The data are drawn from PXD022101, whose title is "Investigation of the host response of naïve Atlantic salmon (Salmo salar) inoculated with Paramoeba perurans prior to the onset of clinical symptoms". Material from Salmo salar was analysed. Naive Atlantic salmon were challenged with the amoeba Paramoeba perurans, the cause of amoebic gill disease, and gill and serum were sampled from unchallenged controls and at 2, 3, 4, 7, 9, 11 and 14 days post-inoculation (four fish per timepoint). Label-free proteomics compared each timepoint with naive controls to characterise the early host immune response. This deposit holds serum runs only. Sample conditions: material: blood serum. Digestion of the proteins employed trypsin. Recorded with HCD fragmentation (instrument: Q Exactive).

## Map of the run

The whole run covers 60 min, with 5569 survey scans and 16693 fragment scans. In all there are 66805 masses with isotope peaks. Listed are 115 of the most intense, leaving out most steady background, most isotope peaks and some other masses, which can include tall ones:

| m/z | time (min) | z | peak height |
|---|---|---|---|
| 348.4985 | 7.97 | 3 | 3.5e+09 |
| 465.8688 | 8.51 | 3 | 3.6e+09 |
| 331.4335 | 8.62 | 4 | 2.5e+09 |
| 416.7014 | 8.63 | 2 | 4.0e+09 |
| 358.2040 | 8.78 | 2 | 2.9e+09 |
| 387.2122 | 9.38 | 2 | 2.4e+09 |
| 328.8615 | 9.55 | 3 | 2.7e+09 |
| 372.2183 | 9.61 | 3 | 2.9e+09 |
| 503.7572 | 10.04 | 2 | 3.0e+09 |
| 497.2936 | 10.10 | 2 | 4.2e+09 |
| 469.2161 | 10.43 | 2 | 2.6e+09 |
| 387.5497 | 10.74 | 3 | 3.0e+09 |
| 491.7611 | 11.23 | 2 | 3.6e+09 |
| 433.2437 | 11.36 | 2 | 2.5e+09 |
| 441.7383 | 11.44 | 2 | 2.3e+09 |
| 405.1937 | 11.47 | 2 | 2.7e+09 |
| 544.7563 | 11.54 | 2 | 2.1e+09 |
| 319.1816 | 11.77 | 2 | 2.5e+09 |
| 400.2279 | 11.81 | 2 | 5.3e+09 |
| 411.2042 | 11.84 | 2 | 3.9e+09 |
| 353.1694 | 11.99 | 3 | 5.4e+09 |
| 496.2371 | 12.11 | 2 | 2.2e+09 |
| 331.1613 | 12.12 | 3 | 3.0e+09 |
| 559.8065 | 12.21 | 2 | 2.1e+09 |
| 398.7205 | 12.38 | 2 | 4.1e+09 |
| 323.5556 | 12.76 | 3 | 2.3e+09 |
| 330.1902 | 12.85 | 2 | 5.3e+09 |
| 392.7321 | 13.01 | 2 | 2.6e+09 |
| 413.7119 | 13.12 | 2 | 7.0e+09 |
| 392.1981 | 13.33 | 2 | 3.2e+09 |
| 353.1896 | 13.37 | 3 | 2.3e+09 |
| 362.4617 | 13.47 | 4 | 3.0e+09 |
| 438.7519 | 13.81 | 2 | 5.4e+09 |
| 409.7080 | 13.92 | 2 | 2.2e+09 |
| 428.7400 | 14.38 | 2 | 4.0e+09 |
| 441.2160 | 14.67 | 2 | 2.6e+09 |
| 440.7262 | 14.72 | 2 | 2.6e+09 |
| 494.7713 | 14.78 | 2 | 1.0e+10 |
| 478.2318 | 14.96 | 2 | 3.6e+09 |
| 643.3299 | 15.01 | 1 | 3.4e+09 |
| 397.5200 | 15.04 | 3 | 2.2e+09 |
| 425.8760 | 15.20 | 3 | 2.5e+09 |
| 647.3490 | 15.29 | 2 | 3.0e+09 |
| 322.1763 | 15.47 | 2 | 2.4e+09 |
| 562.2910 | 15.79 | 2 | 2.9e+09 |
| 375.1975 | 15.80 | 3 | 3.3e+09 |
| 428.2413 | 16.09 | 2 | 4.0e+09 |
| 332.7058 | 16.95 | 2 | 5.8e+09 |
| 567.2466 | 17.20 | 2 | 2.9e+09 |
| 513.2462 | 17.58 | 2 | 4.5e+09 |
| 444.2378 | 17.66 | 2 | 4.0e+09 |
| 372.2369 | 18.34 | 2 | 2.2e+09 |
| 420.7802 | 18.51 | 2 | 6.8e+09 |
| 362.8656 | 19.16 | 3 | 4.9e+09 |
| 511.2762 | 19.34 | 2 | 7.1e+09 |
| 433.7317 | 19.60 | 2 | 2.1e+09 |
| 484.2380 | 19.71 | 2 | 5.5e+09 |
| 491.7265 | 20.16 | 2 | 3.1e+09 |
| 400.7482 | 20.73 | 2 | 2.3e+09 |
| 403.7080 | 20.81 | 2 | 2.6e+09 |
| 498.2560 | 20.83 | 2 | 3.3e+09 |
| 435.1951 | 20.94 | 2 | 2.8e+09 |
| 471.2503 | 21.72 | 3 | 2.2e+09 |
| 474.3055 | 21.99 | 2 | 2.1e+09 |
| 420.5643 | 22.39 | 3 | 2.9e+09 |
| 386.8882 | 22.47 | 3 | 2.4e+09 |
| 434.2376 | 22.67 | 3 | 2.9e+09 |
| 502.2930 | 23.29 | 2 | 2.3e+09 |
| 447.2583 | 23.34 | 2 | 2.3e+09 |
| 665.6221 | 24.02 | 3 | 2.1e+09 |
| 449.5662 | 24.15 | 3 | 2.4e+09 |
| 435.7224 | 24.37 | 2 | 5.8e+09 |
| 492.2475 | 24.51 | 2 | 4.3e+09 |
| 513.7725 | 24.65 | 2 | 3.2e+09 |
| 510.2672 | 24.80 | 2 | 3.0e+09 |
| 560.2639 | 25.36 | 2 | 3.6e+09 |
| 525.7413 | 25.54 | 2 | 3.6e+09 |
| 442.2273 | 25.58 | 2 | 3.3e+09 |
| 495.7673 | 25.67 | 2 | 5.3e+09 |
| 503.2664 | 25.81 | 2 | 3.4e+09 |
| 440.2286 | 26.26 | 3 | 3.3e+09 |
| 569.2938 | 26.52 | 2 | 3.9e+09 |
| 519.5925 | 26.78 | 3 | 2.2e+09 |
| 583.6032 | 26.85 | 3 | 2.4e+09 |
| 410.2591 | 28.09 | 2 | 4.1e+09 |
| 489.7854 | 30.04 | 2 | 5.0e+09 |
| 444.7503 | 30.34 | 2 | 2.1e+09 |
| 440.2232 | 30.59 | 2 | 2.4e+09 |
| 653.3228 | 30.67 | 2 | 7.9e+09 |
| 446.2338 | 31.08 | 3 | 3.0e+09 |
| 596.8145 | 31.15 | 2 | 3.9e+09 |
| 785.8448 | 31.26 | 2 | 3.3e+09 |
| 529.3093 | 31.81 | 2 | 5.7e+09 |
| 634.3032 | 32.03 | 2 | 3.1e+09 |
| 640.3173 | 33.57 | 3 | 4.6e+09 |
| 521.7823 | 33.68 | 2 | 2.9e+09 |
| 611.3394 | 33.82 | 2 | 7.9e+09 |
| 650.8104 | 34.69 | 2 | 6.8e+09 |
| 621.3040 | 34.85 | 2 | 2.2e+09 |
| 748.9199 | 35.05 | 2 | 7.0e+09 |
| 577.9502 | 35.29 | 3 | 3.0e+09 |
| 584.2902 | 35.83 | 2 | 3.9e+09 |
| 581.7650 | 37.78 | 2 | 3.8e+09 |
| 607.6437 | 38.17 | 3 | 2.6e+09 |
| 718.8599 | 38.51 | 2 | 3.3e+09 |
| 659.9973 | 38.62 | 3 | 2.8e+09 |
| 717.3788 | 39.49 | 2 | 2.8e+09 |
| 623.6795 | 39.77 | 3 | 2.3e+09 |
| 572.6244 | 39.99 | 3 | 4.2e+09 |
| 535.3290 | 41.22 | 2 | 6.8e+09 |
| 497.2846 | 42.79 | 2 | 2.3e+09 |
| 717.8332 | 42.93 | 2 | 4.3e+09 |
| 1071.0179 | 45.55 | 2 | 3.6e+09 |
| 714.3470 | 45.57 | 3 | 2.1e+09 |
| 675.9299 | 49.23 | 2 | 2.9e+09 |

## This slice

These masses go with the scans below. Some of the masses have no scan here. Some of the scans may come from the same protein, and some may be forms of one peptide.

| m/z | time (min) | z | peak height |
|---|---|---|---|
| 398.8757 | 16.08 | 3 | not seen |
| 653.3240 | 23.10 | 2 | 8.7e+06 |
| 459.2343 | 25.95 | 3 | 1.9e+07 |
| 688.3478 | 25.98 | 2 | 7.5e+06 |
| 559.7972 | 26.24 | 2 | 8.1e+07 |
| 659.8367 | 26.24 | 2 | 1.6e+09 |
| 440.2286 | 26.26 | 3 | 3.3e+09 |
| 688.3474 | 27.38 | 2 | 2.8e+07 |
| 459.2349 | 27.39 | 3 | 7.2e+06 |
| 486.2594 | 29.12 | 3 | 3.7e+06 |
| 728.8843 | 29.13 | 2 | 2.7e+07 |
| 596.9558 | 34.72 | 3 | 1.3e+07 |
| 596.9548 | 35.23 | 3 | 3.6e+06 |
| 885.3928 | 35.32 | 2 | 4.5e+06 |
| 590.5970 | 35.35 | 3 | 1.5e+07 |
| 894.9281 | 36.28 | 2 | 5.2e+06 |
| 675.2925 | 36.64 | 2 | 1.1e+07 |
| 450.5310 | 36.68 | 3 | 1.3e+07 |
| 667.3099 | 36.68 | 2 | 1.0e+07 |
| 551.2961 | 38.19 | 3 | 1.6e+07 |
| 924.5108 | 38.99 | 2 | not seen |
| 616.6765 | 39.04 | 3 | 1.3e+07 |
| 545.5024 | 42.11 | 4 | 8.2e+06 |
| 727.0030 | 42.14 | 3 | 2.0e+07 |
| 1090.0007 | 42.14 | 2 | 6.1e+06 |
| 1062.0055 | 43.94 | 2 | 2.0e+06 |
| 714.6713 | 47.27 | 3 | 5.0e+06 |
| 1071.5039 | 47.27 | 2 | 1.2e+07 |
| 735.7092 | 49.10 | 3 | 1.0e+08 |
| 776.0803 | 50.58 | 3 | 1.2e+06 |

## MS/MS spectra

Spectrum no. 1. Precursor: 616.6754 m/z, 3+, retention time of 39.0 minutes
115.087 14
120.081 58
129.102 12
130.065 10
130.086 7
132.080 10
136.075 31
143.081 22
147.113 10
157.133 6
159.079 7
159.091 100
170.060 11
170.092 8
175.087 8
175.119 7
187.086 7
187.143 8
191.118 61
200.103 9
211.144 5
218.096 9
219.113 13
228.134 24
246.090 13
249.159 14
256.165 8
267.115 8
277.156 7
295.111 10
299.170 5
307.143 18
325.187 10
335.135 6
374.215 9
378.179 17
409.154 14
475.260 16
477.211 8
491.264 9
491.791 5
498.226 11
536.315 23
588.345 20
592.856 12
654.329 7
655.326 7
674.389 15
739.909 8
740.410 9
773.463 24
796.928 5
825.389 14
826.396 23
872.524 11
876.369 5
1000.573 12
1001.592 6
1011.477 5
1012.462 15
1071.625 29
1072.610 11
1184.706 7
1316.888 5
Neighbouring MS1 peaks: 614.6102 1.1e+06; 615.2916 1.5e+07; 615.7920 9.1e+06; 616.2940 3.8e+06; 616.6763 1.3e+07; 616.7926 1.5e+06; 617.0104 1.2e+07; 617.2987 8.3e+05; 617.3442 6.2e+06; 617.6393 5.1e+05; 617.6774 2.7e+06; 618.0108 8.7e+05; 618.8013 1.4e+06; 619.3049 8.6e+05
First choice: AALNMYIAQVK[Carbamidomethyl]LTAQR (0.90)
Protein: Apolipoprotein A-I isoform X1 (LOC100136573, A0A1S3NQ06)
Fragment annotation: a2 = 115.087, immonium Y = 136.075, b2 = 143.081, y1 = 175.119, b3 = 256.165, internal ALN = 299.170, y3 = 374.215, internal NMY = 409.154, y4 = 475.260, y8-H2O^2 = 491.791, y9^2 = 536.315, y5 = 588.345, y10^2 = 592.856, y11^2 = 674.389, y12^2 = 739.909, y12^2 M+1 = 740.410, y6 = 773.463, y13^2 = 796.928, y7 = 872.524, y9 = 1071.625, y10 = 1184.706

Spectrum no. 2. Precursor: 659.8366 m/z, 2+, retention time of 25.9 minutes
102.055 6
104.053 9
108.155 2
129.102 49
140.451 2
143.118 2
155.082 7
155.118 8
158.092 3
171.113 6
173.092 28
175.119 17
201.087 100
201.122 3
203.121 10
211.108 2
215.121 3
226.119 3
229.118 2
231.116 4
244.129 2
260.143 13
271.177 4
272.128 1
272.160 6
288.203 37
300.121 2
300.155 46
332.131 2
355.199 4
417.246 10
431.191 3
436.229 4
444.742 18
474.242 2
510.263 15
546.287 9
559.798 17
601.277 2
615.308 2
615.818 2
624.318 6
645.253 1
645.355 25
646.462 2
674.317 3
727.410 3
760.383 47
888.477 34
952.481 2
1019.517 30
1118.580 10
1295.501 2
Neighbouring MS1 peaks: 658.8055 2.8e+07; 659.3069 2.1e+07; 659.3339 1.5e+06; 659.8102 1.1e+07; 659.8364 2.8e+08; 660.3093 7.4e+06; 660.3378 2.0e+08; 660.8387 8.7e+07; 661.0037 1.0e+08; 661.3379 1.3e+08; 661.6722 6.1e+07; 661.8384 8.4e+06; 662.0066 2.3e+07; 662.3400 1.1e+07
First choice: AEVMKDVEELR (0.99)
Protein: Apolipoprotein A-I isoform X1 (LOC100136573, A0A1S3NQ06)
Fragment annotation: immonium E = 102.055, immonium M = 104.053, y1-NH3 = 158.092, a2 = 173.092, y1 = 175.119, b2 = 201.087, internal EV-CO = 201.122, internal VM-CO = 203.121, internal EV-H2O = 211.108, internal EV = 229.118, internal VM = 231.116, internal KD = 244.129, internal MK = 260.143, y2-NH3 = 271.177, a3 = 272.160, y2 = 288.203, b3 = 300.155, y3 = 417.246, b4 = 431.191, y7-NH3^2 = 436.229, y7^2 = 444.742, y8^2 = 510.263, y4 = 546.287, y9^2 = 559.798, y10-H2O^2 = 615.308, y10^2 = 624.318, y5 = 645.355, b6 = 674.317, y6 = 760.383, y7 = 888.477, y8 = 1019.517, y9 = 1118.580

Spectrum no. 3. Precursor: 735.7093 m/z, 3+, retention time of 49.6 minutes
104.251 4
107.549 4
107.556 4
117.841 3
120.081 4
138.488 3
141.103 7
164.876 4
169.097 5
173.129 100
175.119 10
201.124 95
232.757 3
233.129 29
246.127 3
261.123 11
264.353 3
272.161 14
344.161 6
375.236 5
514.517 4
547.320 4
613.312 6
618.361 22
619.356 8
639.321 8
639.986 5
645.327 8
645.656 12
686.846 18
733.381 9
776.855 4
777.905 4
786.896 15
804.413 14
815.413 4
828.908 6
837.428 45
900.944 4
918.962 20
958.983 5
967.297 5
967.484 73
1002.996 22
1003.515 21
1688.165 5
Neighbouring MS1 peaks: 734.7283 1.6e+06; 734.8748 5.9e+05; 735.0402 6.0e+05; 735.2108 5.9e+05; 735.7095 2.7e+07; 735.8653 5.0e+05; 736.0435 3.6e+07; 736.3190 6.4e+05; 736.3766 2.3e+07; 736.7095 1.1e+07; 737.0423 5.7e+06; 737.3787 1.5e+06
First choice: no peptide assigned

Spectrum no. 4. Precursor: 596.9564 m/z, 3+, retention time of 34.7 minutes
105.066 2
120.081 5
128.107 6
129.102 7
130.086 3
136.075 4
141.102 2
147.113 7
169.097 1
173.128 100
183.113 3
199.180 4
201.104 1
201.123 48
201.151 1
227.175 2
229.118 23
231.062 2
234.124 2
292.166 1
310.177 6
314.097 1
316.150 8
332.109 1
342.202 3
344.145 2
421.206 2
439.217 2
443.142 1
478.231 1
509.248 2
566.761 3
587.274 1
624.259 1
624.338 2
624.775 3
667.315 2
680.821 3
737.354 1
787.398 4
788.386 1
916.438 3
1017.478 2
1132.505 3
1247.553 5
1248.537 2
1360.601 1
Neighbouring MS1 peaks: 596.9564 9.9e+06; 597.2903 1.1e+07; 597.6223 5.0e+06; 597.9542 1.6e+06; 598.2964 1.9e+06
First choice: SIDLLDDTEYK[Carbamidomethyl]EYK (0.90)
Protein: Apolipoprotein A-I isoform X1 (LOC100136573, A0A1S3NQ06)
Fragment annotation: y1-H2O = 129.102, y1-NH3 = 130.086, immonium Y = 136.075, y1 = 147.113, a2 = 173.128, b2-H2O = 183.113, internal LL-CO = 199.180, b2 = 201.123, internal LL = 227.175, internal ID = 229.118, internal DD = 231.062, y2-H2O = 292.166, y2 = 310.177, internal DDT-H2O = 314.097, b3 = 316.150, internal DDT = 332.109, internal IDL = 342.202, internal LDD = 344.145, y3-H2O = 421.206, y3 = 439.217, internal EYK[Carbamidomethyl] = 478.231, y7^2 = 509.248, y8^2 = 566.761, y4 = 624.338, b11-NH3^2 = 667.315, y10^2 = 680.821, y11^2 = 737.354, y5 = 787.398, y6 = 916.438, y7 = 1017.478, y8 = 1132.505, y9 = 1247.553

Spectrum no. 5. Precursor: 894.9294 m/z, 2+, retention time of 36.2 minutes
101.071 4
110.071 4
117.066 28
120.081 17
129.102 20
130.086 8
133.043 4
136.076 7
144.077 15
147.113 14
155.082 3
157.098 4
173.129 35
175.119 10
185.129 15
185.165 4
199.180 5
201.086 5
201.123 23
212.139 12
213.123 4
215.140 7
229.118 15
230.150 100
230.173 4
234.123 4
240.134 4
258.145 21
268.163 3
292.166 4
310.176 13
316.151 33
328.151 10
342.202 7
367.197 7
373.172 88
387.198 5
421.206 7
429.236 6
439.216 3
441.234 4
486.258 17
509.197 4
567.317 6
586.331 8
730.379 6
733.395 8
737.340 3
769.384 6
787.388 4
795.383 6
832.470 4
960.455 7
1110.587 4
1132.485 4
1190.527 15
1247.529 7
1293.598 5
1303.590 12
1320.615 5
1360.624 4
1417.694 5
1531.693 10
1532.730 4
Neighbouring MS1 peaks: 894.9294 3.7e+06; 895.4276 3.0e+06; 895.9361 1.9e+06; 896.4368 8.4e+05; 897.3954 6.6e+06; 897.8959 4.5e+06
Same neutral mass as scan 4, at another charge, but 2 min later. A modification may sit on another residue here, which would move the fragments between the two sites. The peaks in common include that scan's y1, y2 and y3.
First choice: [Carbamidomethyl]-SIDLLDDTEYKEYK (0.75)
Protein: Apolipoprotein A-I isoform X1 (LOC100136573, A0A1S3NQ06), if the peptide is right
Fragment annotation: a1 = 117.066, y1-H2O = 129.102, y1-NH3 = 130.086, immonium Y = 136.076, y1 = 147.113, internal ID-CO = 201.123, internal ID = 229.118, a2 = 230.150, b2-H2O = 240.134, b2 = 258.145, y2-H2O = 292.166, y2 = 310.176, internal IDL = 342.202, b3 = 373.172, y3-H2O = 421.206, y3 = 439.216, b4 = 486.258, y4 = 567.317, y5 = 730.379, y7 = 960.455, y9 = 1190.527, y10 = 1303.590, y12 = 1531.693

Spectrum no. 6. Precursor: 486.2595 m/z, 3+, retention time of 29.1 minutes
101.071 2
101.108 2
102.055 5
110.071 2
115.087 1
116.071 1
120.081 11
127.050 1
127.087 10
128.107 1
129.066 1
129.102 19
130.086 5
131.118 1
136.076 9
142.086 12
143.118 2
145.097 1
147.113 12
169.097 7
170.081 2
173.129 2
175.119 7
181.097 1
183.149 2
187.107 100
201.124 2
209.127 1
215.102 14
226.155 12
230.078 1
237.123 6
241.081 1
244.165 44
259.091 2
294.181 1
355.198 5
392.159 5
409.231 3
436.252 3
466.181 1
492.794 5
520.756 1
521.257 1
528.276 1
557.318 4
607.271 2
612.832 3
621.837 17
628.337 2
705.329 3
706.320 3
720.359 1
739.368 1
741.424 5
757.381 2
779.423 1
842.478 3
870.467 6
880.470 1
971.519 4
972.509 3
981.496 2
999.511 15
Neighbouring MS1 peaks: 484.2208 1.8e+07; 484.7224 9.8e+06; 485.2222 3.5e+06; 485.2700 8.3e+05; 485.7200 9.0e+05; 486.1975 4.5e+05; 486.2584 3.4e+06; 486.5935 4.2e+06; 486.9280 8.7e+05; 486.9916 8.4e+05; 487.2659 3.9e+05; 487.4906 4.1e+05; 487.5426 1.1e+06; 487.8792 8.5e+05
First choice: DVEELRTQLEPK (0.99)
Protein: Apolipoprotein A-I isoform X1 (LOC100136573, A0A1S3NQ06)
Fragment annotation: immonium Q = 101.071, immonium K = 101.108, immonium E = 102.055, y1-H2O = 129.102, y1-NH3 = 130.086, y1 = 147.113, y3^2 = 187.107, b2 = 215.102, y2-H2O = 226.155, internal EE-H2O = 241.081, y2 = 244.165, internal EE = 259.091, y3-H2O = 355.198, y7^2 = 436.252, y8^2 = 492.794, internal EELR = 528.276, y9^2 = 557.318, y10-H2O^2 = 612.832, y10^2 = 621.837

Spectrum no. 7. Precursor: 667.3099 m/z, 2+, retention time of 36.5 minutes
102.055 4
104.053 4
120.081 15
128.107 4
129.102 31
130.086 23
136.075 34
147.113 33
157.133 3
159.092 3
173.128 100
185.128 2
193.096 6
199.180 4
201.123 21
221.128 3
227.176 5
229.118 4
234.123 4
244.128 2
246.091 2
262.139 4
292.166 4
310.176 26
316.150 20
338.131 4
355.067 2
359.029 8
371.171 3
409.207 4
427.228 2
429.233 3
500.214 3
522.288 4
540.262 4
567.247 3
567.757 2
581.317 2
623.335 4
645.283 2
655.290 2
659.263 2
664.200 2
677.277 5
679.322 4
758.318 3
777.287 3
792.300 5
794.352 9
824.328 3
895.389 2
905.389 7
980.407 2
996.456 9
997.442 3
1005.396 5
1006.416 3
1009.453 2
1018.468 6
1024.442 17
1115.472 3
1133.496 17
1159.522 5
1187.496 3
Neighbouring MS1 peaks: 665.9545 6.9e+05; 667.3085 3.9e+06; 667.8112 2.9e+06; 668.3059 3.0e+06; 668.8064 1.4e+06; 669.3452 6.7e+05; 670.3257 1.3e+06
Relative to scan 4, this peptide measures about 455.24 Da lighter. Shared peaks include that scan's b2, b3, y1 and y2. Moved by the same mass: scan 4's y9 to 792.300 (y6 here).
First choice: SIDLLDDTEYK with a sodium ion in place of a proton (+21.982 Da); the site is not settled (0.90)
Protein: Apolipoprotein A-I isoform X1 (LOC100136573, A0A1S3NQ06)
Fragment annotation: immonium E = 102.055, y1-H2O = 129.102, y1-NH3 = 130.086, immonium Y = 136.075, y1 = 147.113, a2 = 173.128, internal LL-CO = 199.180, b2 = 201.123, internal LL = 227.176, internal ID = 229.118, y2-H2O = 292.166, y2 = 310.176, b3 = 316.150, b4 = 429.233, y4 = 540.262, y9^2 = 567.247, y5 = 655.290, b6 = 679.322, y6 = 792.300, b7 = 794.352, b8 = 895.389, y7 = 905.389, y8 = 1018.468, b9 = 1024.442, y9-H2O = 1115.472, y9 = 1133.496, b10 = 1187.496

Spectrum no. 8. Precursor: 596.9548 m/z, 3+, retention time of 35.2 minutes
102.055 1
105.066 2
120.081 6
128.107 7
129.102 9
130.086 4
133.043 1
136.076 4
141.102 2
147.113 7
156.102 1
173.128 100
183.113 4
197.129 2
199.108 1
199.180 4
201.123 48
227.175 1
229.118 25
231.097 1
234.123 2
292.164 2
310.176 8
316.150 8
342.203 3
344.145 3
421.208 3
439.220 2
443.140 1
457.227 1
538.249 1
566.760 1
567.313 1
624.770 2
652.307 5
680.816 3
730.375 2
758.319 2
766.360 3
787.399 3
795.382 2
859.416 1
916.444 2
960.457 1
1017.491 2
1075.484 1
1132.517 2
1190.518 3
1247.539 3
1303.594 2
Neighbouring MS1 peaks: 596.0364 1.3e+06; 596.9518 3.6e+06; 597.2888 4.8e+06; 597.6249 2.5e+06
First choice: SIDLLDDTE[Carbamidomethyl]YKEYK (0.35) / SIDLLDDTEYK[Carbamidomethyl]EYK (0.15) / SIDLLDD[Carbamidomethyl]TEYKEYK (0.10)
These differ only in where the modification sits.
Protein: Apolipoprotein A-I isoform X1 (LOC100136573, A0A1S3NQ06), if the peptide is right
Fragment annotation (top candidate): immonium E = 102.055, y1-H2O = 129.102, y1-NH3 = 130.086, immonium Y = 136.076, y1 = 147.113, a2 = 173.128, b2-H2O = 183.113, internal LL-CO = 199.180, b2 = 201.123, internal LL = 227.175, internal ID = 229.118, y2-H2O = 292.164, y2 = 310.176, b3 = 316.150, internal IDL = 342.203, internal LDD = 344.145, y3-H2O = 421.208, y3 = 439.220, internal DLLD = 457.227, y8^2 = 566.760, y4 = 567.313, y10^2 = 680.816, y5 = 730.375, y6 = 916.444, y7 = 1017.491, y8 = 1132.517, y9 = 1247.539

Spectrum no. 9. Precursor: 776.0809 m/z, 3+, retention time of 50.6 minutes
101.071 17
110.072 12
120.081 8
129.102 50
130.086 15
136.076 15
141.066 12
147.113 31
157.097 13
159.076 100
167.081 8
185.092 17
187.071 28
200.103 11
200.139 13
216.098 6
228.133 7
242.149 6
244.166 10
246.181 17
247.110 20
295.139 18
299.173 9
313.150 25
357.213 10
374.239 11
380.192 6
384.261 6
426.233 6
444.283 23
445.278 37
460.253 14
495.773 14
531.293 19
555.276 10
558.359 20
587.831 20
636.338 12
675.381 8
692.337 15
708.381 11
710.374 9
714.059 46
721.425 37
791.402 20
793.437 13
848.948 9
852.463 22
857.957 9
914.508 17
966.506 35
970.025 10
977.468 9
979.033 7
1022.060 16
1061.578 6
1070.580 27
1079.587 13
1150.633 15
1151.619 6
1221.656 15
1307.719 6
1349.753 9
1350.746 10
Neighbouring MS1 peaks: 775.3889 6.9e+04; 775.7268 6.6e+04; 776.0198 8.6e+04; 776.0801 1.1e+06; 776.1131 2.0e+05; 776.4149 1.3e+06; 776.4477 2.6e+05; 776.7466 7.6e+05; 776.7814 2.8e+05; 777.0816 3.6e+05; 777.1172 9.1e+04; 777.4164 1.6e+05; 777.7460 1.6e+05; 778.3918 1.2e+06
First choice: DAPSQLEHVKAALNMYIAQVK (0.99)
Protein: Apolipoprotein A-I isoform X1 (LOC100136573, A0A1S3NQ06)
Fragment annotation: immonium Q = 101.071, immonium H = 110.072, y1-H2O = 129.102, y1-NH3 = 130.086, immonium Y = 136.076, y1 = 147.113, internal PS-CO = 157.097, a2 = 159.076, internal PS-H2O = 167.081, internal PS = 185.092, b2 = 187.071, internal AQ = 200.103, internal KA = 200.139, internal SQ = 216.098, internal LN = 228.133, internal QL = 242.149, y2 = 246.181, internal PSQ-H2O = 295.139, internal ALN = 299.173, internal PSQ = 313.150, y3-NH3 = 357.213, y3 = 374.239, internal LEH = 380.192, internal KAAL = 384.261, internal PSQL = 426.233, y4 = 445.278, internal PSQLE = 555.276, y5 = 558.359, y12^2 = 675.381, internal PSQLEH = 692.337, y19^3 = 714.059, y6 = 721.425, y14^2 = 793.437, y7 = 852.463, y15^2 = 857.957, y16^2 = 914.508, y8 = 966.506, y17-NH3^2 = 970.025, b9 = 977.468, y18^2 = 1022.060, y19-H2O^2 = 1061.578, y19^2 = 1070.580, y9 = 1079.587, y10 = 1150.633, y11 = 1221.656, y12 = 1349.753, y12 M+1 = 1350.746

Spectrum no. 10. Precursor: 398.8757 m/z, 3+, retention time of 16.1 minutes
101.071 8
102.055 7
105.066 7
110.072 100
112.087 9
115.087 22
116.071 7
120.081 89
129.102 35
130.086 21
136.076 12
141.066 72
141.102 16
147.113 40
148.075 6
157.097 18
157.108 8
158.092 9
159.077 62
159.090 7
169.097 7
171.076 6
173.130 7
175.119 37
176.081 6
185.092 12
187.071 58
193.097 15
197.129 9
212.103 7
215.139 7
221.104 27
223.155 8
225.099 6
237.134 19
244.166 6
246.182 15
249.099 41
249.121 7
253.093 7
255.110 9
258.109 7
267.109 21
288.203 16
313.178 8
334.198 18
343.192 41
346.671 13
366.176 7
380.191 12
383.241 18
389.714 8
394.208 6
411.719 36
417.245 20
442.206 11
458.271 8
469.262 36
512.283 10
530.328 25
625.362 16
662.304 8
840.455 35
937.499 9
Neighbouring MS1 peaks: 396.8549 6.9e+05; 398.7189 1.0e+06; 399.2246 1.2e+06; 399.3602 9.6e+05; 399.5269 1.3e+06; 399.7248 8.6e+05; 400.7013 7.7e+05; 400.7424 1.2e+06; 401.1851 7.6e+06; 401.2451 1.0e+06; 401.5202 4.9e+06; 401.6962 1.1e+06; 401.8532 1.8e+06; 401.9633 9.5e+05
First choice: ADAPSQLEHVK (0.99)
Protein: Apolipoprotein A-I isoform X1 (LOC100136573, A0A1S3NQ06)
Fragment annotation: immonium Q = 101.071, immonium E = 102.055, immonium H = 110.072, y1-H2O = 129.102, y1-NH3 = 130.086, y1 = 147.113, a2 = 159.077, b2 = 187.071, y2 = 246.182, b3 = 258.109, internal EHV = 366.176, internal LEH = 380.191, y3 = 383.241, y7-H2O^2 = 411.719, y8^2 = 469.262, y4 = 512.283, y5 = 625.362, y7 = 840.455, y8 = 937.499

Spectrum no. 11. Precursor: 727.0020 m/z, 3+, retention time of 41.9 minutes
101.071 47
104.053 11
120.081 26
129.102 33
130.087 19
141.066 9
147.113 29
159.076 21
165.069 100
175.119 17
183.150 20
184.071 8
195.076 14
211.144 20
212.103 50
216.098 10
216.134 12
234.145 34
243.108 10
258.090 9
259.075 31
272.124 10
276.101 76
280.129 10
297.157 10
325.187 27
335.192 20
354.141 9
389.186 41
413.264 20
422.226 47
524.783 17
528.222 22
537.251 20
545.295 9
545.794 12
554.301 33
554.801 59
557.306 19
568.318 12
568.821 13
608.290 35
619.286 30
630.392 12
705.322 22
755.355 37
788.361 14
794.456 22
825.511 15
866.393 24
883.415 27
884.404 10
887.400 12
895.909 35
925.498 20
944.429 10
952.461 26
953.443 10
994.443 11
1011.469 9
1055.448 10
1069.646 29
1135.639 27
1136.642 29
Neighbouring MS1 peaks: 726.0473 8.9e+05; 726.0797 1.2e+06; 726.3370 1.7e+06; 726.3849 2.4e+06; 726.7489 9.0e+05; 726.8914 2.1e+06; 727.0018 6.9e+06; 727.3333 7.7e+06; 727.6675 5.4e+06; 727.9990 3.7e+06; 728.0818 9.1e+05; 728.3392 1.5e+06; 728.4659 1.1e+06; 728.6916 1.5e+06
First choice: M[Oxidation]QLSQSLDNLQQFADSTSK, carrying a sodium ion in place of a proton (+21.982 Da) at an undetermined site (0.90)
Protein: Apolipoprotein A-I isoform X1 (LOC100136573, A0A1S3NQ06)
Fragment annotation: immonium Q = 101.071, immonium M = 104.053, immonium F = 120.081, y1-H2O = 129.102, y1-NH3 = 130.087, y1 = 147.113, b2-CH4SO = 212.103, internal SQ = 216.098, y2-H2O = 216.134, y2 = 234.145, b2-H2O = 258.090, b2-NH3 = 259.075, b2 = 276.101, b3-CH4SO = 325.187, y3 = 335.192, b3 = 389.186, y4 = 422.226, y5 = 537.251, y6 = 608.290, y7 = 755.355, y14^2 = 788.361, y8-NH3 = 866.393, y8 = 883.415, y16-NH3^2 = 887.400, y16^2 = 895.909, y17^2 = 952.461, y9-NH3 = 994.443, y9 = 1011.469, b9 = 1055.448

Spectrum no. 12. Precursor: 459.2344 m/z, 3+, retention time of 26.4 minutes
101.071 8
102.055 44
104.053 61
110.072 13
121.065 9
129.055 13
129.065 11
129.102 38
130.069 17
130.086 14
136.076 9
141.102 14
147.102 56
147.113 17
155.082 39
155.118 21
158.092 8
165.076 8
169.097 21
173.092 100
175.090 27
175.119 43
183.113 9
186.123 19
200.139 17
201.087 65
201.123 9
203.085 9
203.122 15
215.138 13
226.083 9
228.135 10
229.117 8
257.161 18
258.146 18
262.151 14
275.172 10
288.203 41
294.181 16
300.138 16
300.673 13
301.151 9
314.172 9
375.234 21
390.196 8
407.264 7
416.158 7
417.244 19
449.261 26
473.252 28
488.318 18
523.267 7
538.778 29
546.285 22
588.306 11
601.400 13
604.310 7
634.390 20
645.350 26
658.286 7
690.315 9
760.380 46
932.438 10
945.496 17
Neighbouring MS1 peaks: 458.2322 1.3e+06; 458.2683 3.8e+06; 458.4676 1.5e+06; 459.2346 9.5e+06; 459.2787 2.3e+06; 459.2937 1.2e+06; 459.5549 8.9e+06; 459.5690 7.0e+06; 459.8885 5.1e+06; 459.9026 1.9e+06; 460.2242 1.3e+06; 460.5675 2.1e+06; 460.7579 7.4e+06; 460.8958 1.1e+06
Against scan 2, this peptide measures about 57.02 Da heavier. The peaks in common include that scan's b2, y1, y2, y3, y4, y5 and y6. Moved by the same mass, divided by the ion's charge: that scan's y7 to 945.496, y7^2 to 473.252, y8^2 to 538.778, y9^2 to 588.306.
First choice: AEVMK[Carbamidomethyl]DVEELR (0.90)
Protein: Apolipoprotein A-I isoform X1 (LOC100136573, A0A1S3NQ06)
Fragment annotation: immonium E = 102.055, immonium M = 104.053, y1-NH3 = 158.092, a2 = 173.092, y1 = 175.119, b2 = 201.087, internal EV-CO = 201.123, internal EV = 229.117, y2 = 288.203, internal K[Carbamidomethyl]D = 301.151, y5-H2O^2 = 314.172, y3 = 417.244, y7^2 = 473.252, y8^2 = 538.778, y4 = 546.285, y9^2 = 588.306, y5 = 645.350, y6 = 760.380, y7 = 945.496

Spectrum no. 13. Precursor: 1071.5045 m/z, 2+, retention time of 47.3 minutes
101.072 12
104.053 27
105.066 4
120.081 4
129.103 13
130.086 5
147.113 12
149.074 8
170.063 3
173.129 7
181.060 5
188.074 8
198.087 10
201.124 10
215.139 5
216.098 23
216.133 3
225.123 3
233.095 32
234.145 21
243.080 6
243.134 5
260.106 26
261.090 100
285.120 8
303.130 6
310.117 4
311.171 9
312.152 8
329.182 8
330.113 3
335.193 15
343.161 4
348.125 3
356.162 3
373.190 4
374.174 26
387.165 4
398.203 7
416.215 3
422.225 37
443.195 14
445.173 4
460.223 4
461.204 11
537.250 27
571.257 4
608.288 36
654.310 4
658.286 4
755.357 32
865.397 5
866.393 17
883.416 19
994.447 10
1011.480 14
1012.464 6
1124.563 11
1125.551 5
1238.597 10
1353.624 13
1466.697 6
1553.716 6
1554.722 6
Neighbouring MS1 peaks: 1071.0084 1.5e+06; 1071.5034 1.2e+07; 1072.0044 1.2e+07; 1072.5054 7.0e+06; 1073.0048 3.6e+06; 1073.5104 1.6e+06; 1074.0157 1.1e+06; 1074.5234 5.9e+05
Compared with scan 11, this peptide measures about 36.99 Da lighter. Recurring here: scan 11's y2, y3, y4, y5, y6, y7, y8 and y9.
First choice: MQ[Deamidated]LSQSLDNLQQFADSTSK (0.90)
Protein: Apolipoprotein A-I isoform X1 (LOC100136573, A0A1S3NQ06)
Fragment annotation: immonium Q = 101.072, immonium M = 104.053, immonium F = 120.081, y1-H2O = 129.103, y1-NH3 = 130.086, y1 = 147.113, internal LS-CO = 173.129, internal SQ-H2O = 198.087, internal LS = 201.124, internal Q[Deamidated]L-CO = 215.139, internal SQ = 216.098, y2-H2O = 216.133, a2 = 233.095, y2 = 234.145, b2-H2O = 243.080, internal Q[Deamidated]L = 243.134, b2 = 261.090, internal SQS-H2O = 285.120, internal SQS = 303.130, internal LSQ-H2O = 311.171, internal LSQ = 329.182, y3 = 335.193, internal LDN = 343.161, b3-H2O = 356.162, b3 = 374.174, internal LSQS = 416.215, y4 = 422.225, b4-H2O = 443.195, b4 = 461.204, y5 = 537.250, b5-H2O = 571.257, y6 = 608.288, b6-H2O = 658.286, y7 = 755.357, y8-H2O = 865.397, y8-NH3 = 866.393, y8 = 883.416, y9-NH3 = 994.447, y9 = 1011.480, y10 = 1124.563, y11 = 1238.597, y12 = 1353.624, y13 = 1466.697

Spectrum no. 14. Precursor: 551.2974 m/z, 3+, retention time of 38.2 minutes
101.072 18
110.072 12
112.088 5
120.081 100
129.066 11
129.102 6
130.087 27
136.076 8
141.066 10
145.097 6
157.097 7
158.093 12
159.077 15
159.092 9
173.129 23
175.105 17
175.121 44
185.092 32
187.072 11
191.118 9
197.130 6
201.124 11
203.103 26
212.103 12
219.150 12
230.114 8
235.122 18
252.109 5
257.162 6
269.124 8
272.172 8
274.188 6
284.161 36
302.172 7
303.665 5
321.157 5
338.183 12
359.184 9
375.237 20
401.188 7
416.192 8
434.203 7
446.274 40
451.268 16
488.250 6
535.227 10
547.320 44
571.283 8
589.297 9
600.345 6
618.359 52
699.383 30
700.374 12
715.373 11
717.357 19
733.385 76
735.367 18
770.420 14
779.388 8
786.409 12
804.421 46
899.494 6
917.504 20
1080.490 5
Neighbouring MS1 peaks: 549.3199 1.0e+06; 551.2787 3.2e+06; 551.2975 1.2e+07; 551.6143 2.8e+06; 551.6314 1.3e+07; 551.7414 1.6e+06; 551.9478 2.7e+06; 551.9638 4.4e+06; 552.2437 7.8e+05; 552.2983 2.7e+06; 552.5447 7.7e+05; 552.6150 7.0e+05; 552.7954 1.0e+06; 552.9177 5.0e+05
First choice: TTVFGTQLADATATVR (0.90)
Protein: Apolipoprotein A-I isoform X1 (LOC100136573, A0A1S3NQ06)
Fragment annotation: immonium Q = 101.072, immonium R-NH3 = 112.088, immonium F = 120.081, internal GT-H2O = 141.066, y1-NH3 = 158.093, internal GT = 159.077, internal TV-CO = 173.129, a2 = 175.105, y1 = 175.121, b2-H2O = 185.092, internal AD = 187.072, internal TV = 201.124, b2 = 203.103, internal TQ-H2O = 212.103, internal TQ = 230.114, y2-NH3 = 257.162, y2 = 274.188, b3-H2O = 284.161, b3 = 302.172, y3 = 375.237, internal FGTQ = 434.203, y4 = 446.274, b5-H2O = 488.250, y5 = 547.320, b6-H2O = 589.297, y6-H2O = 600.345, y6 = 618.359, y7-H2O = 715.373, b7-H2O = 717.357, y7 = 733.385, b7 = 735.367, y8-H2O = 786.409, y8 = 804.421, y9-H2O = 899.494, y9 = 917.504

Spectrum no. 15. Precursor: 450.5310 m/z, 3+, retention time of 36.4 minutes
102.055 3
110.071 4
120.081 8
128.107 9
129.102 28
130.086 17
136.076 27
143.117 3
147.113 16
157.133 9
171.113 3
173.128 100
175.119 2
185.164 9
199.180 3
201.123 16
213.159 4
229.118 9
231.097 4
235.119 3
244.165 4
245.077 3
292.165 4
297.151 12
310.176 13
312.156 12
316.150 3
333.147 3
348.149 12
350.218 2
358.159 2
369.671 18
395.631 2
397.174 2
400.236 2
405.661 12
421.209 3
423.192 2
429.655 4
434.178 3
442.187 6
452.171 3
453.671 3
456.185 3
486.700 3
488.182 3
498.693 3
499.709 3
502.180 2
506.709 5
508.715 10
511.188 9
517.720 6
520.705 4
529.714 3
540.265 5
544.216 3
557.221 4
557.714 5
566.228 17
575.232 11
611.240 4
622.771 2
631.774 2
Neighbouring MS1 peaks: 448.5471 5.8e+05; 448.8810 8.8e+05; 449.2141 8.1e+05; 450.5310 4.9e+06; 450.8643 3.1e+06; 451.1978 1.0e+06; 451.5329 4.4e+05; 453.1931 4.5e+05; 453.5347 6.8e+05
Compared with scan 7, this peptide measures about 15.97 Da heavier. Recurring here: scan 7's b2, b3, y1, y2 and y4. Shifted by that mass, divided by the ion's charge: scan 7's y9^2 to 575.232.
First choice: SIDLLDDTEYK with a calcium ion in place of two protons (+37.947 Da); the site is not settled (0.90)
Protein: Apolipoprotein A-I isoform X1 (LOC100136573, A0A1S3NQ06)
Fragment annotation: immonium E = 102.055, y1-H2O = 129.102, y1-NH3 = 130.086, immonium Y = 136.076, y1 = 147.113, a2 = 173.128, b2 = 201.123, internal ID = 229.118, internal TE = 231.097, y2-H2O = 292.165, y2 = 310.176, b3 = 316.150, y6-H2O^2 = 395.631, y3-H2O = 421.209, y7-H2O^2 = 452.171, y8-H2O^2 = 508.715, y8^2 = 517.720, y4 = 540.265, y9-H2O^2 = 566.228, y9^2 = 575.232, y10-H2O^2 = 622.771, y10^2 = 631.774

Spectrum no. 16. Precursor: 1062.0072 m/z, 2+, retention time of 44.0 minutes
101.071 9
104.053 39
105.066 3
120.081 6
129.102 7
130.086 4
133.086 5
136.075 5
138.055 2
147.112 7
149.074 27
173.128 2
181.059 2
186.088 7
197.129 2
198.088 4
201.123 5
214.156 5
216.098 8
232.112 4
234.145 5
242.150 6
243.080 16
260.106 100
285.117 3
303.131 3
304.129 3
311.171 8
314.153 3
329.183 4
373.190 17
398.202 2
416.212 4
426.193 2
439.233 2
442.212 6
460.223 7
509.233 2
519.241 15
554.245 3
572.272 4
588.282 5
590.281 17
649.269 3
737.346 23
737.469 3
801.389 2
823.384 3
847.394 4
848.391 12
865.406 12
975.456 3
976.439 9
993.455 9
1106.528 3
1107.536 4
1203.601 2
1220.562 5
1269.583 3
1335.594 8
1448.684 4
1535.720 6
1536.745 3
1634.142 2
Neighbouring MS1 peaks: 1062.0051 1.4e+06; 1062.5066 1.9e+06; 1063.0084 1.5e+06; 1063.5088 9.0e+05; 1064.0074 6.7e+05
First choice: MQLSQSLDNLQQFAD[Dehydrated]STSK (0.50) / MQLSQSLDNLQQFADS[Dehydrated]TSK (0.20) / MQLSQSLDNLQQFADST[Dehydrated]SK (0.15)
These differ only in where the modification sits.
Protein: Apolipoprotein A-I isoform X1 (LOC100136573, A0A1S3NQ06)
Fragment annotation (top candidate): immonium Q = 101.071, immonium M = 104.053, immonium F = 120.081, y1-H2O = 129.102, y1-NH3 = 130.086, y1 = 147.112, internal LS-CO = 173.128, internal SQ-H2O = 198.088, internal LS = 201.123, internal QL-CO = 214.156, internal SQ = 216.098, a2 = 232.112, y2 = 234.145, internal QL = 242.150, b2-NH3 = 243.080, b2 = 260.106, internal SQS-H2O = 285.117, internal SQS = 303.131, internal QLS-H2O = 311.171, internal QLS = 329.183, b3 = 373.190, internal LSQS = 416.212, b4-H2O = 442.212, b4 = 460.223, y5 = 519.241, y6-H2O = 572.272, b5 = 588.282, y6 = 590.281, y7 = 737.346, y15-H2O^2 = 823.384, y8-H2O = 847.394, y8 = 865.406, y9-H2O = 975.456, y9-NH3 = 976.439, y9 = 993.455, y13 = 1448.684, y14 = 1535.720

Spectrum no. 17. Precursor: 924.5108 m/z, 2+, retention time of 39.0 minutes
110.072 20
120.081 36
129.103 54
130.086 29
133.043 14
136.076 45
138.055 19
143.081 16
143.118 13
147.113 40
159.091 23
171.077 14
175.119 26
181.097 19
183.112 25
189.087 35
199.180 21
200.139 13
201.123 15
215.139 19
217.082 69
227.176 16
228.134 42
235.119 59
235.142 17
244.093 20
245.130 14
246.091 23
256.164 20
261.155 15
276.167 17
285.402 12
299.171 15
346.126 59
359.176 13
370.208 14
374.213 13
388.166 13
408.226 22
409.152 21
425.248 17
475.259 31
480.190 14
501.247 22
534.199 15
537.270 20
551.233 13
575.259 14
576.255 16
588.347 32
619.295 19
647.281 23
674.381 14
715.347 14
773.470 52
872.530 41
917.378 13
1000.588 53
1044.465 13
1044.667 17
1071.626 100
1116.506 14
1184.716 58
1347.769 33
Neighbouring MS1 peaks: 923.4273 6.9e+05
Same neutral mass as scan 1, in a different charge state and at about the same time. Recurring here: that scan's y3, y4, y5, y6, y7, y9, y10 and y11^2.
First choice: AALNMYIAQVK[Carbamidomethyl]LTAQR (0.90)
Protein: Apolipoprotein A-I isoform X1 (LOC100136573, A0A1S3NQ06)
Fragment annotation: immonium Y = 136.076, b2 = 143.081, y1 = 175.119, b3 = 256.164, internal ALN = 299.171, internal LNM = 359.176, b4 = 370.208, y3 = 374.213, internal NMY = 409.152, y4 = 475.259, b5 = 501.247, y5 = 588.347, b6-NH3 = 647.281, y11^2 = 674.381, y6 = 773.470, y7 = 872.530, y8 = 1000.588, y9 = 1071.626, y10 = 1184.716, y11 = 1347.769

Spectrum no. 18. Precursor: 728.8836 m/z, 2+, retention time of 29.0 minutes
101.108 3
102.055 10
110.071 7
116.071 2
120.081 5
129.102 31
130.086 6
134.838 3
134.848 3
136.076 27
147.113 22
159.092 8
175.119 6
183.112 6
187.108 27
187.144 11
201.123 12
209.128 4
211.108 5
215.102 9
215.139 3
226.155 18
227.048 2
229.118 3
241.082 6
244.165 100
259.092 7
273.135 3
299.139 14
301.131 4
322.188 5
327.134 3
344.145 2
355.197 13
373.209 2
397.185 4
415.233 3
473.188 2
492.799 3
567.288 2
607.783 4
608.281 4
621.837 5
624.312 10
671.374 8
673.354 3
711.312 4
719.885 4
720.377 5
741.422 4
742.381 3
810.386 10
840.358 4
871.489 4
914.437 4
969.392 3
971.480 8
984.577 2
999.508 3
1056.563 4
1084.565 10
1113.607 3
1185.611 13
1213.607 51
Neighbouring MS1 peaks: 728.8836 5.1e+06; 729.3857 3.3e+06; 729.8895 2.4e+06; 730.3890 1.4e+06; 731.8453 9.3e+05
The same neutral mass as scan 6, at another charge and at about the same time. Recurring here: that scan's b2, y1, y2, y8^2 and y10^2.
First choice: DVEELRTQLEPK (0.99)
Protein: Apolipoprotein A-I isoform X1 (LOC100136573, A0A1S3NQ06)
Fragment annotation: immonium K = 101.108, immonium E = 102.055, y1-H2O = 129.102, y1-NH3 = 130.086, y1 = 147.113, a2 = 187.108, internal VE-CO = 201.123, internal VE-H2O = 211.108, b2 = 215.102, y2-H2O = 226.155, internal VE = 229.118, internal EE-H2O = 241.082, y2 = 244.165, internal EE = 259.092, b3 = 344.145, y3-H2O = 355.197, y3 = 373.209, b4 = 473.188, y8^2 = 492.799, y10^2 = 621.837, y11^2 = 671.374, precursor-H2O^2 = 719.885, precursor-NH3^2 = 720.377, b6 = 742.381, b8 = 971.480, y8 = 984.577, a9 = 1056.563, b9 = 1084.565, a10 = 1185.611, b10 = 1213.607

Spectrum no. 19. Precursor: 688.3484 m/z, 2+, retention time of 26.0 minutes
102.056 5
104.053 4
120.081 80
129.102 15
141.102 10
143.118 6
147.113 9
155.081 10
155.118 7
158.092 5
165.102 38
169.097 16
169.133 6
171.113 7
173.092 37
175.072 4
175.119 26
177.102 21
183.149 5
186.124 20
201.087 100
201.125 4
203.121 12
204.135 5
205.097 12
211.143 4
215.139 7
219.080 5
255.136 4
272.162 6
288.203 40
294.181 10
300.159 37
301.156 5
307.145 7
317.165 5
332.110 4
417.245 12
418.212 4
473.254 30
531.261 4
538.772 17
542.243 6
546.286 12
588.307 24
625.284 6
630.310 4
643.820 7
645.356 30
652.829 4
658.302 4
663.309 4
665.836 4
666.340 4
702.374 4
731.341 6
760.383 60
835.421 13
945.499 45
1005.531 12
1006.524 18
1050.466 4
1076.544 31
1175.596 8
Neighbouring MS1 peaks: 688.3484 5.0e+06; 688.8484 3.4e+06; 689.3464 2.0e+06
The same neutral mass as scan 12, in a different charge state and at about the same time. Shared peaks include that scan's y3, y4, y5, y6, y7, y7^2, y8^2 and y9^2.
First choice: AEVMK[Carbamidomethyl]DVEELR (0.75)
Protein: Apolipoprotein A-I isoform X1 (LOC100136573, A0A1S3NQ06), if the peptide is right
Fragment annotation: immonium E = 102.056, immonium M = 104.053, y1-NH3 = 158.092, a2 = 173.092, y1 = 175.119, b2 = 201.087, a3 = 272.162, y2 = 288.203, b3 = 300.159, internal MK[Carbamidomethyl] = 317.165, y3 = 417.245, y7^2 = 473.254, internal VMK[Carbamidomethyl]D = 531.261, y8^2 = 538.772, y4 = 546.286, y9^2 = 588.307, y10-H2O^2 = 643.820, y5 = 645.356, y10^2 = 652.829, b6 = 731.341, y6 = 760.383, y7 = 945.499, y8 = 1076.544, y9 = 1175.596

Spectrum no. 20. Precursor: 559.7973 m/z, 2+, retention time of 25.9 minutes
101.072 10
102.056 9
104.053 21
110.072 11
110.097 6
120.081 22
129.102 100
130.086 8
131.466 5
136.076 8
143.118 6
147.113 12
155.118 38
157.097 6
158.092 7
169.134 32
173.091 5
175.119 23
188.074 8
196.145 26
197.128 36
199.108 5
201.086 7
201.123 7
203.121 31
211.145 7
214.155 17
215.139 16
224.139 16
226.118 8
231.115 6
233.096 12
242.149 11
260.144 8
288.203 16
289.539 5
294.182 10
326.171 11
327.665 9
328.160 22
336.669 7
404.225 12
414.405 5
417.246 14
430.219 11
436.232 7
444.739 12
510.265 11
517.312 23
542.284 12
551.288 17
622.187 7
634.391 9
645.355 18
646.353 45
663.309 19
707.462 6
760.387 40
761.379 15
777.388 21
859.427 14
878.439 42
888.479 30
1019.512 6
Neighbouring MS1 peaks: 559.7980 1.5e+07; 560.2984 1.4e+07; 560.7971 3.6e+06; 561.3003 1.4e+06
Compared with scan 2, this peptide measures about 200.08 Da lighter. The two peak together, so the shorter may have broken off the longer in the ion source. Recurring here: that scan's y2, y3, y5, y6, y7, y7^2, y8 and y8^2. Moved by the same mass: that scan's b4 to 231.115 (b2 here).
First choice: VMKDVEELR (0.99)
Protein: Apolipoprotein A-I isoform X1 (LOC100136573, A0A1S3NQ06)
Fragment annotation: immonium E = 102.056, immonium M = 104.053, y1-NH3 = 158.092, y1 = 175.119, a2 = 203.121, b2 = 231.115, y2 = 288.203, y3 = 417.246, y7-NH3^2 = 436.232, y7^2 = 444.739, y8^2 = 510.265, precursor-NH3^2 = 551.288, y5 = 645.355, y6 = 760.387, y7 = 888.479, y8 = 1019.512

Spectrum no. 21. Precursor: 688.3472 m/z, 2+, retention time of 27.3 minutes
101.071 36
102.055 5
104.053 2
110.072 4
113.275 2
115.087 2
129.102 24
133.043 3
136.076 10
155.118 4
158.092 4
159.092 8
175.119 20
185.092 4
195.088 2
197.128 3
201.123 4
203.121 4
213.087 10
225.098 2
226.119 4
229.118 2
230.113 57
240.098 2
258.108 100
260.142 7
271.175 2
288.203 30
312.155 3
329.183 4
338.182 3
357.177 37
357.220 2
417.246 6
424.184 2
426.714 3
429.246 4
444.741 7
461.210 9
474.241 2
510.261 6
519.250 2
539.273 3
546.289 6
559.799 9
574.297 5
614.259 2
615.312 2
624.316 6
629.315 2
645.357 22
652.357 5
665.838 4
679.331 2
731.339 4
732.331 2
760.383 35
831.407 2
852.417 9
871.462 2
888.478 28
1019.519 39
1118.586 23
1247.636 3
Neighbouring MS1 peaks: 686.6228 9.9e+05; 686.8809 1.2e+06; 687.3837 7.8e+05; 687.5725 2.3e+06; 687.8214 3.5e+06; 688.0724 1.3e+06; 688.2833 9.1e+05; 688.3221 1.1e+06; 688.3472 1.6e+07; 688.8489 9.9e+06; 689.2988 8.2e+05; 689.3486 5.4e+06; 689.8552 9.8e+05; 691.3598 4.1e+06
Same neutral mass as scan 12, in a different charge state. A modification may sit on another residue here, which would move the fragments between the two sites. The peaks in common include that scan's y1, y2, y3, y4, y5 and y6.
First choice: [Carbamidomethyl]-AEVMKDVEELR (0.85)
Protein: Apolipoprotein A-I isoform X1 (LOC100136573, A0A1S3NQ06)
Fragment annotation: a1 = 101.071, immonium E = 102.055, immonium M = 104.053, y1-NH3 = 158.092, y1 = 175.119, internal EV-CO = 201.123, internal EV = 229.118, a2 = 230.113, b2-H2O = 240.098, b2 = 258.108, internal MK = 260.142, y2-NH3 = 271.175, y2 = 288.203, a3 = 329.183, b3 = 357.177, y3 = 417.246, y7^2 = 444.741, internal VMKD = 474.241, y8^2 = 510.261, y4 = 546.289, y9^2 = 559.799, y10-H2O^2 = 615.312, y10^2 = 624.316, y5 = 645.357, b6 = 731.339, y6 = 760.383, y7 = 888.478, y8 = 1019.519, y9 = 1118.586, y10 = 1247.636

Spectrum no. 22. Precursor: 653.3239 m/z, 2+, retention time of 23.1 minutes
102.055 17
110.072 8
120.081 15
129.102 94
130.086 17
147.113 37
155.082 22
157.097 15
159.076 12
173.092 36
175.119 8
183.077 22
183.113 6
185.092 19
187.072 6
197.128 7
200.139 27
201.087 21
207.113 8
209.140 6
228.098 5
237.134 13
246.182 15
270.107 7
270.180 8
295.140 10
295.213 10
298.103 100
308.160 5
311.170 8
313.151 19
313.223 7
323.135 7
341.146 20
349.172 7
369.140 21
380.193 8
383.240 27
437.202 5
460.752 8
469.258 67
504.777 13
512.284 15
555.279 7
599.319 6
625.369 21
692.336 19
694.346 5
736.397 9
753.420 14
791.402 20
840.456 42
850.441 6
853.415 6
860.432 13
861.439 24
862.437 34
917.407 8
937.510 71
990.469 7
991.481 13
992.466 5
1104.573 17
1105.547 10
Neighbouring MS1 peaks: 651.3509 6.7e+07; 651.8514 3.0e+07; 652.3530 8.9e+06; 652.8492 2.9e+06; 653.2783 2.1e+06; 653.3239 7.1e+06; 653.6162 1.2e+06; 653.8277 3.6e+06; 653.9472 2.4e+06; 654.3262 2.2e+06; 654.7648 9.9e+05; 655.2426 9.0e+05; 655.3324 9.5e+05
Compared with scan 10, this peptide measures about 111.03 Da heavier. The peaks in common include scan 10's y1, y2, y3, y4, y5, y7, y8 and y8^2. Moved by the same mass: that scan's b2 to 298.103 (b3 here), b3 to 369.140 (b4 here).
First choice: [Gln->pyro-Glu]-QADAPSQLEHVK (0.99)
Protein: Apolipoprotein A-I isoform X1 (LOC100136573, A0A1S3NQ06)
Fragment annotation: immonium E = 102.055, immonium H = 110.072, y1-H2O = 129.102, y1-NH3 = 130.086, y1 = 147.113, a2 = 155.082, internal PS-CO = 157.097, internal AD-CO = 159.076, b2 = 183.077, internal PS = 185.092, internal AD = 187.072, internal HV-CO = 209.140, internal HV = 237.134, y2 = 246.182, a3 = 270.107, internal PSQ-H2O = 295.140, b3 = 298.103, internal PSQ = 313.151, a4 = 341.146, b4 = 369.140, internal LEH = 380.193, y3 = 383.240, y8^2 = 469.258, y9^2 = 504.777, y4 = 512.284, internal PSQLE = 555.279, y5 = 625.369, internal PSQLEH = 692.336, y6-NH3 = 736.397, y6 = 753.420, y7 = 840.456, y8 = 937.510

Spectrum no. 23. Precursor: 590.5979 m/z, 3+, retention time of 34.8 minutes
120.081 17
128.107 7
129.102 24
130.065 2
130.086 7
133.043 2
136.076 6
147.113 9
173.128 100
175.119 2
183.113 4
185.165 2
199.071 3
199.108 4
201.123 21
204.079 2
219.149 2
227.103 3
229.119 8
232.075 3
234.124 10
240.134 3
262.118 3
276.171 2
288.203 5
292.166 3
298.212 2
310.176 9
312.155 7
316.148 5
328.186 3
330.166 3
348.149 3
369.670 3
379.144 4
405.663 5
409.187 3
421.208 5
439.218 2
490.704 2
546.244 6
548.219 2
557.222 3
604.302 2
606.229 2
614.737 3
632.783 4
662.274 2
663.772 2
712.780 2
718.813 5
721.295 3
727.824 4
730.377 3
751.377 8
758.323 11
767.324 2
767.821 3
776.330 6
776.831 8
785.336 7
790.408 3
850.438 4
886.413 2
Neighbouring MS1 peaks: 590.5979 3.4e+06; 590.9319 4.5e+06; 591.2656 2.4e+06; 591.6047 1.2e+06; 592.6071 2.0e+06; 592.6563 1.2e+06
Against scan 4, this peptide measures about 19.08 Da lighter. Shared peaks include scan 4's b2, b3, y1, y2 and y3. Moved by the same mass, divided by the ion's charge: scan 4's y8^2 to 557.222, y11^2 to 727.824.
First choice: SIDLLDDTEYKEYK, carrying a calcium ion in place of two protons (+37.947 Da) at an undetermined site (0.90)
Protein: Apolipoprotein A-I isoform X1 (LOC100136573, A0A1S3NQ06)
Fragment annotation: y1-H2O = 129.102, y1-NH3 = 130.086, immonium Y = 136.076, y1 = 147.113, a2 = 173.128, b2-H2O = 183.113, b2 = 201.123, internal ID = 229.119, y2-H2O = 292.166, y2 = 310.176, b3 = 316.148, y3-H2O = 421.208, y3 = 439.218, y8-H2O^2 = 548.219, y8^2 = 557.222, y9-NH3^2 = 606.229, y9^2 = 614.737, y10-H2O^2 = 662.274, y11-H2O^2 = 718.813, y11^2 = 727.824, y5 = 730.377, y12-H2O^2 = 776.330, y12-H2O^2 M+1 = 776.831, y12^2 = 785.336

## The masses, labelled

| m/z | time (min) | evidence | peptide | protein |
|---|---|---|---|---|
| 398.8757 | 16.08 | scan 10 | ADAPSQLEHVK | Apolipoprotein A-I isoform X1 (A0A1S3NQ06) |
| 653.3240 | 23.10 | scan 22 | [Gln->pyro-Glu]-QADAPSQLEHVK | Apolipoprotein A-I isoform X1 (A0A1S3NQ06) |
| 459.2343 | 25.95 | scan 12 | AEVMK[Carbamidomethyl]DVEELR | Apolipoprotein A-I isoform X1 (A0A1S3NQ06) |
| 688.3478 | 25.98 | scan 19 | AEVMK[Carbamidomethyl]DVEELR (uncertain) | Apolipoprotein A-I isoform X1 (A0A1S3NQ06), if the peptide is right |
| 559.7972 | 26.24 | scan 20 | VMKDVEELR | Apolipoprotein A-I isoform X1 (A0A1S3NQ06) |
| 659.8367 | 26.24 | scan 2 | AEVMKDVEELR | Apolipoprotein A-I isoform X1 (A0A1S3NQ06) |
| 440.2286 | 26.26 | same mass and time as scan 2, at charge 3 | AEVMKDVEELR | Apolipoprotein A-I isoform X1 (A0A1S3NQ06) |
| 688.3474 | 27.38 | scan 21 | [Carbamidomethyl]-AEVMKDVEELR | Apolipoprotein A-I isoform X1 (A0A1S3NQ06) |
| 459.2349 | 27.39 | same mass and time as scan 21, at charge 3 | [Carbamidomethyl]-AEVMKDVEELR | Apolipoprotein A-I isoform X1 (A0A1S3NQ06) |
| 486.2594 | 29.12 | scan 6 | DVEELRTQLEPK | Apolipoprotein A-I isoform X1 (A0A1S3NQ06) |
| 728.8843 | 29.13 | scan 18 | DVEELRTQLEPK | Apolipoprotein A-I isoform X1 (A0A1S3NQ06) |
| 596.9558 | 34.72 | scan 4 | SIDLLDDTEYK[Carbamidomethyl]EYK | Apolipoprotein A-I isoform X1 (A0A1S3NQ06) |
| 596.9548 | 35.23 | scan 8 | SIDLLDDTE[Carbamidomethyl]YKEYK (only a guess) | Apolipoprotein A-I isoform X1 (A0A1S3NQ06), if the peptide is right |
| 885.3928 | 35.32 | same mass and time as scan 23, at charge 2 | SIDLLDDTEYKEYK and a calcium ion in place of two protons (+37.947 Da), position not fixed by the fragments | Apolipoprotein A-I isoform X1 (A0A1S3NQ06) |
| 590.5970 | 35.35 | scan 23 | SIDLLDDTEYKEYK with a calcium ion in place of two protons (+37.947 Da) (unlocalised) | Apolipoprotein A-I isoform X1 (A0A1S3NQ06) |
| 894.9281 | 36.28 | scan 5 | [Carbamidomethyl]-SIDLLDDTEYKEYK (uncertain) | Apolipoprotein A-I isoform X1 (A0A1S3NQ06), if the peptide is right |
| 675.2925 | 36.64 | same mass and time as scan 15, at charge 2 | SIDLLDDTEYK with a calcium ion in place of two protons (+37.947 Da); the site is not settled | Apolipoprotein A-I isoform X1 (A0A1S3NQ06) |
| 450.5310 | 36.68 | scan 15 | SIDLLDDTEYK + a calcium ion in place of two protons (+37.947 Da) (site open) | Apolipoprotein A-I isoform X1 (A0A1S3NQ06) |
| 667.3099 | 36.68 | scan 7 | SIDLLDDTEYK plus a sodium ion in place of a proton (+21.982 Da), site not determined | Apolipoprotein A-I isoform X1 (A0A1S3NQ06) |
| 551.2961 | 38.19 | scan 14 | TTVFGTQLADATATVR | Apolipoprotein A-I isoform X1 (A0A1S3NQ06) |
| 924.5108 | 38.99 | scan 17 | AALNMYIAQVK[Carbamidomethyl]LTAQR | Apolipoprotein A-I isoform X1 (A0A1S3NQ06) |
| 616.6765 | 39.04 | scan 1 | AALNMYIAQVK[Carbamidomethyl]LTAQR | Apolipoprotein A-I isoform X1 (A0A1S3NQ06) |
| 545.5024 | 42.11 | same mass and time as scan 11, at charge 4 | M[Oxidation]QLSQSLDNLQQFADSTSK with a sodium ion in place of a proton (+21.982 Da) (unlocalised) | Apolipoprotein A-I isoform X1 (A0A1S3NQ06) |
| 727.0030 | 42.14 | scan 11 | M[Oxidation]QLSQSLDNLQQFADSTSK with a sodium ion in place of a proton (+21.982 Da); the site is not settled | Apolipoprotein A-I isoform X1 (A0A1S3NQ06) |
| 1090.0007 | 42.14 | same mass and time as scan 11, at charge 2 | M[Oxidation]QLSQSLDNLQQFADSTSK + a sodium ion in place of a proton (+21.982 Da) (site open) | Apolipoprotein A-I isoform X1 (A0A1S3NQ06) |
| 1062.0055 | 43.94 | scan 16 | MQLSQSLDNLQQFAD[Dehydrated]STSK (site uncertain) | Apolipoprotein A-I isoform X1 (A0A1S3NQ06) |
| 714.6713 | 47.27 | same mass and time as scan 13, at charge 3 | MQ[Deamidated]LSQSLDNLQQFADSTSK | Apolipoprotein A-I isoform X1 (A0A1S3NQ06) |
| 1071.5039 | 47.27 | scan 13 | MQ[Deamidated]LSQSLDNLQQFADSTSK | Apolipoprotein A-I isoform X1 (A0A1S3NQ06) |
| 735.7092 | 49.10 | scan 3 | unlabelled | - |
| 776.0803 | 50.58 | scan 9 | DAPSQLEHVKAALNMYIAQVK | Apolipoprotein A-I isoform X1 (A0A1S3NQ06) |

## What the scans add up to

- Scans 1, 2, 4, 6, 7, 9, 10, 11, 12, 13, 14, 15, 16, 17, 18, 20, 21, 22 and 23: 11 peptides of Apolipoprotein A-I isoform X1 (LOC100136573, A0A1S3NQ06). These scans cover residues 22-82 and 88-120 of its 262 residues. Scans 5, 8 and 19 may belong here too.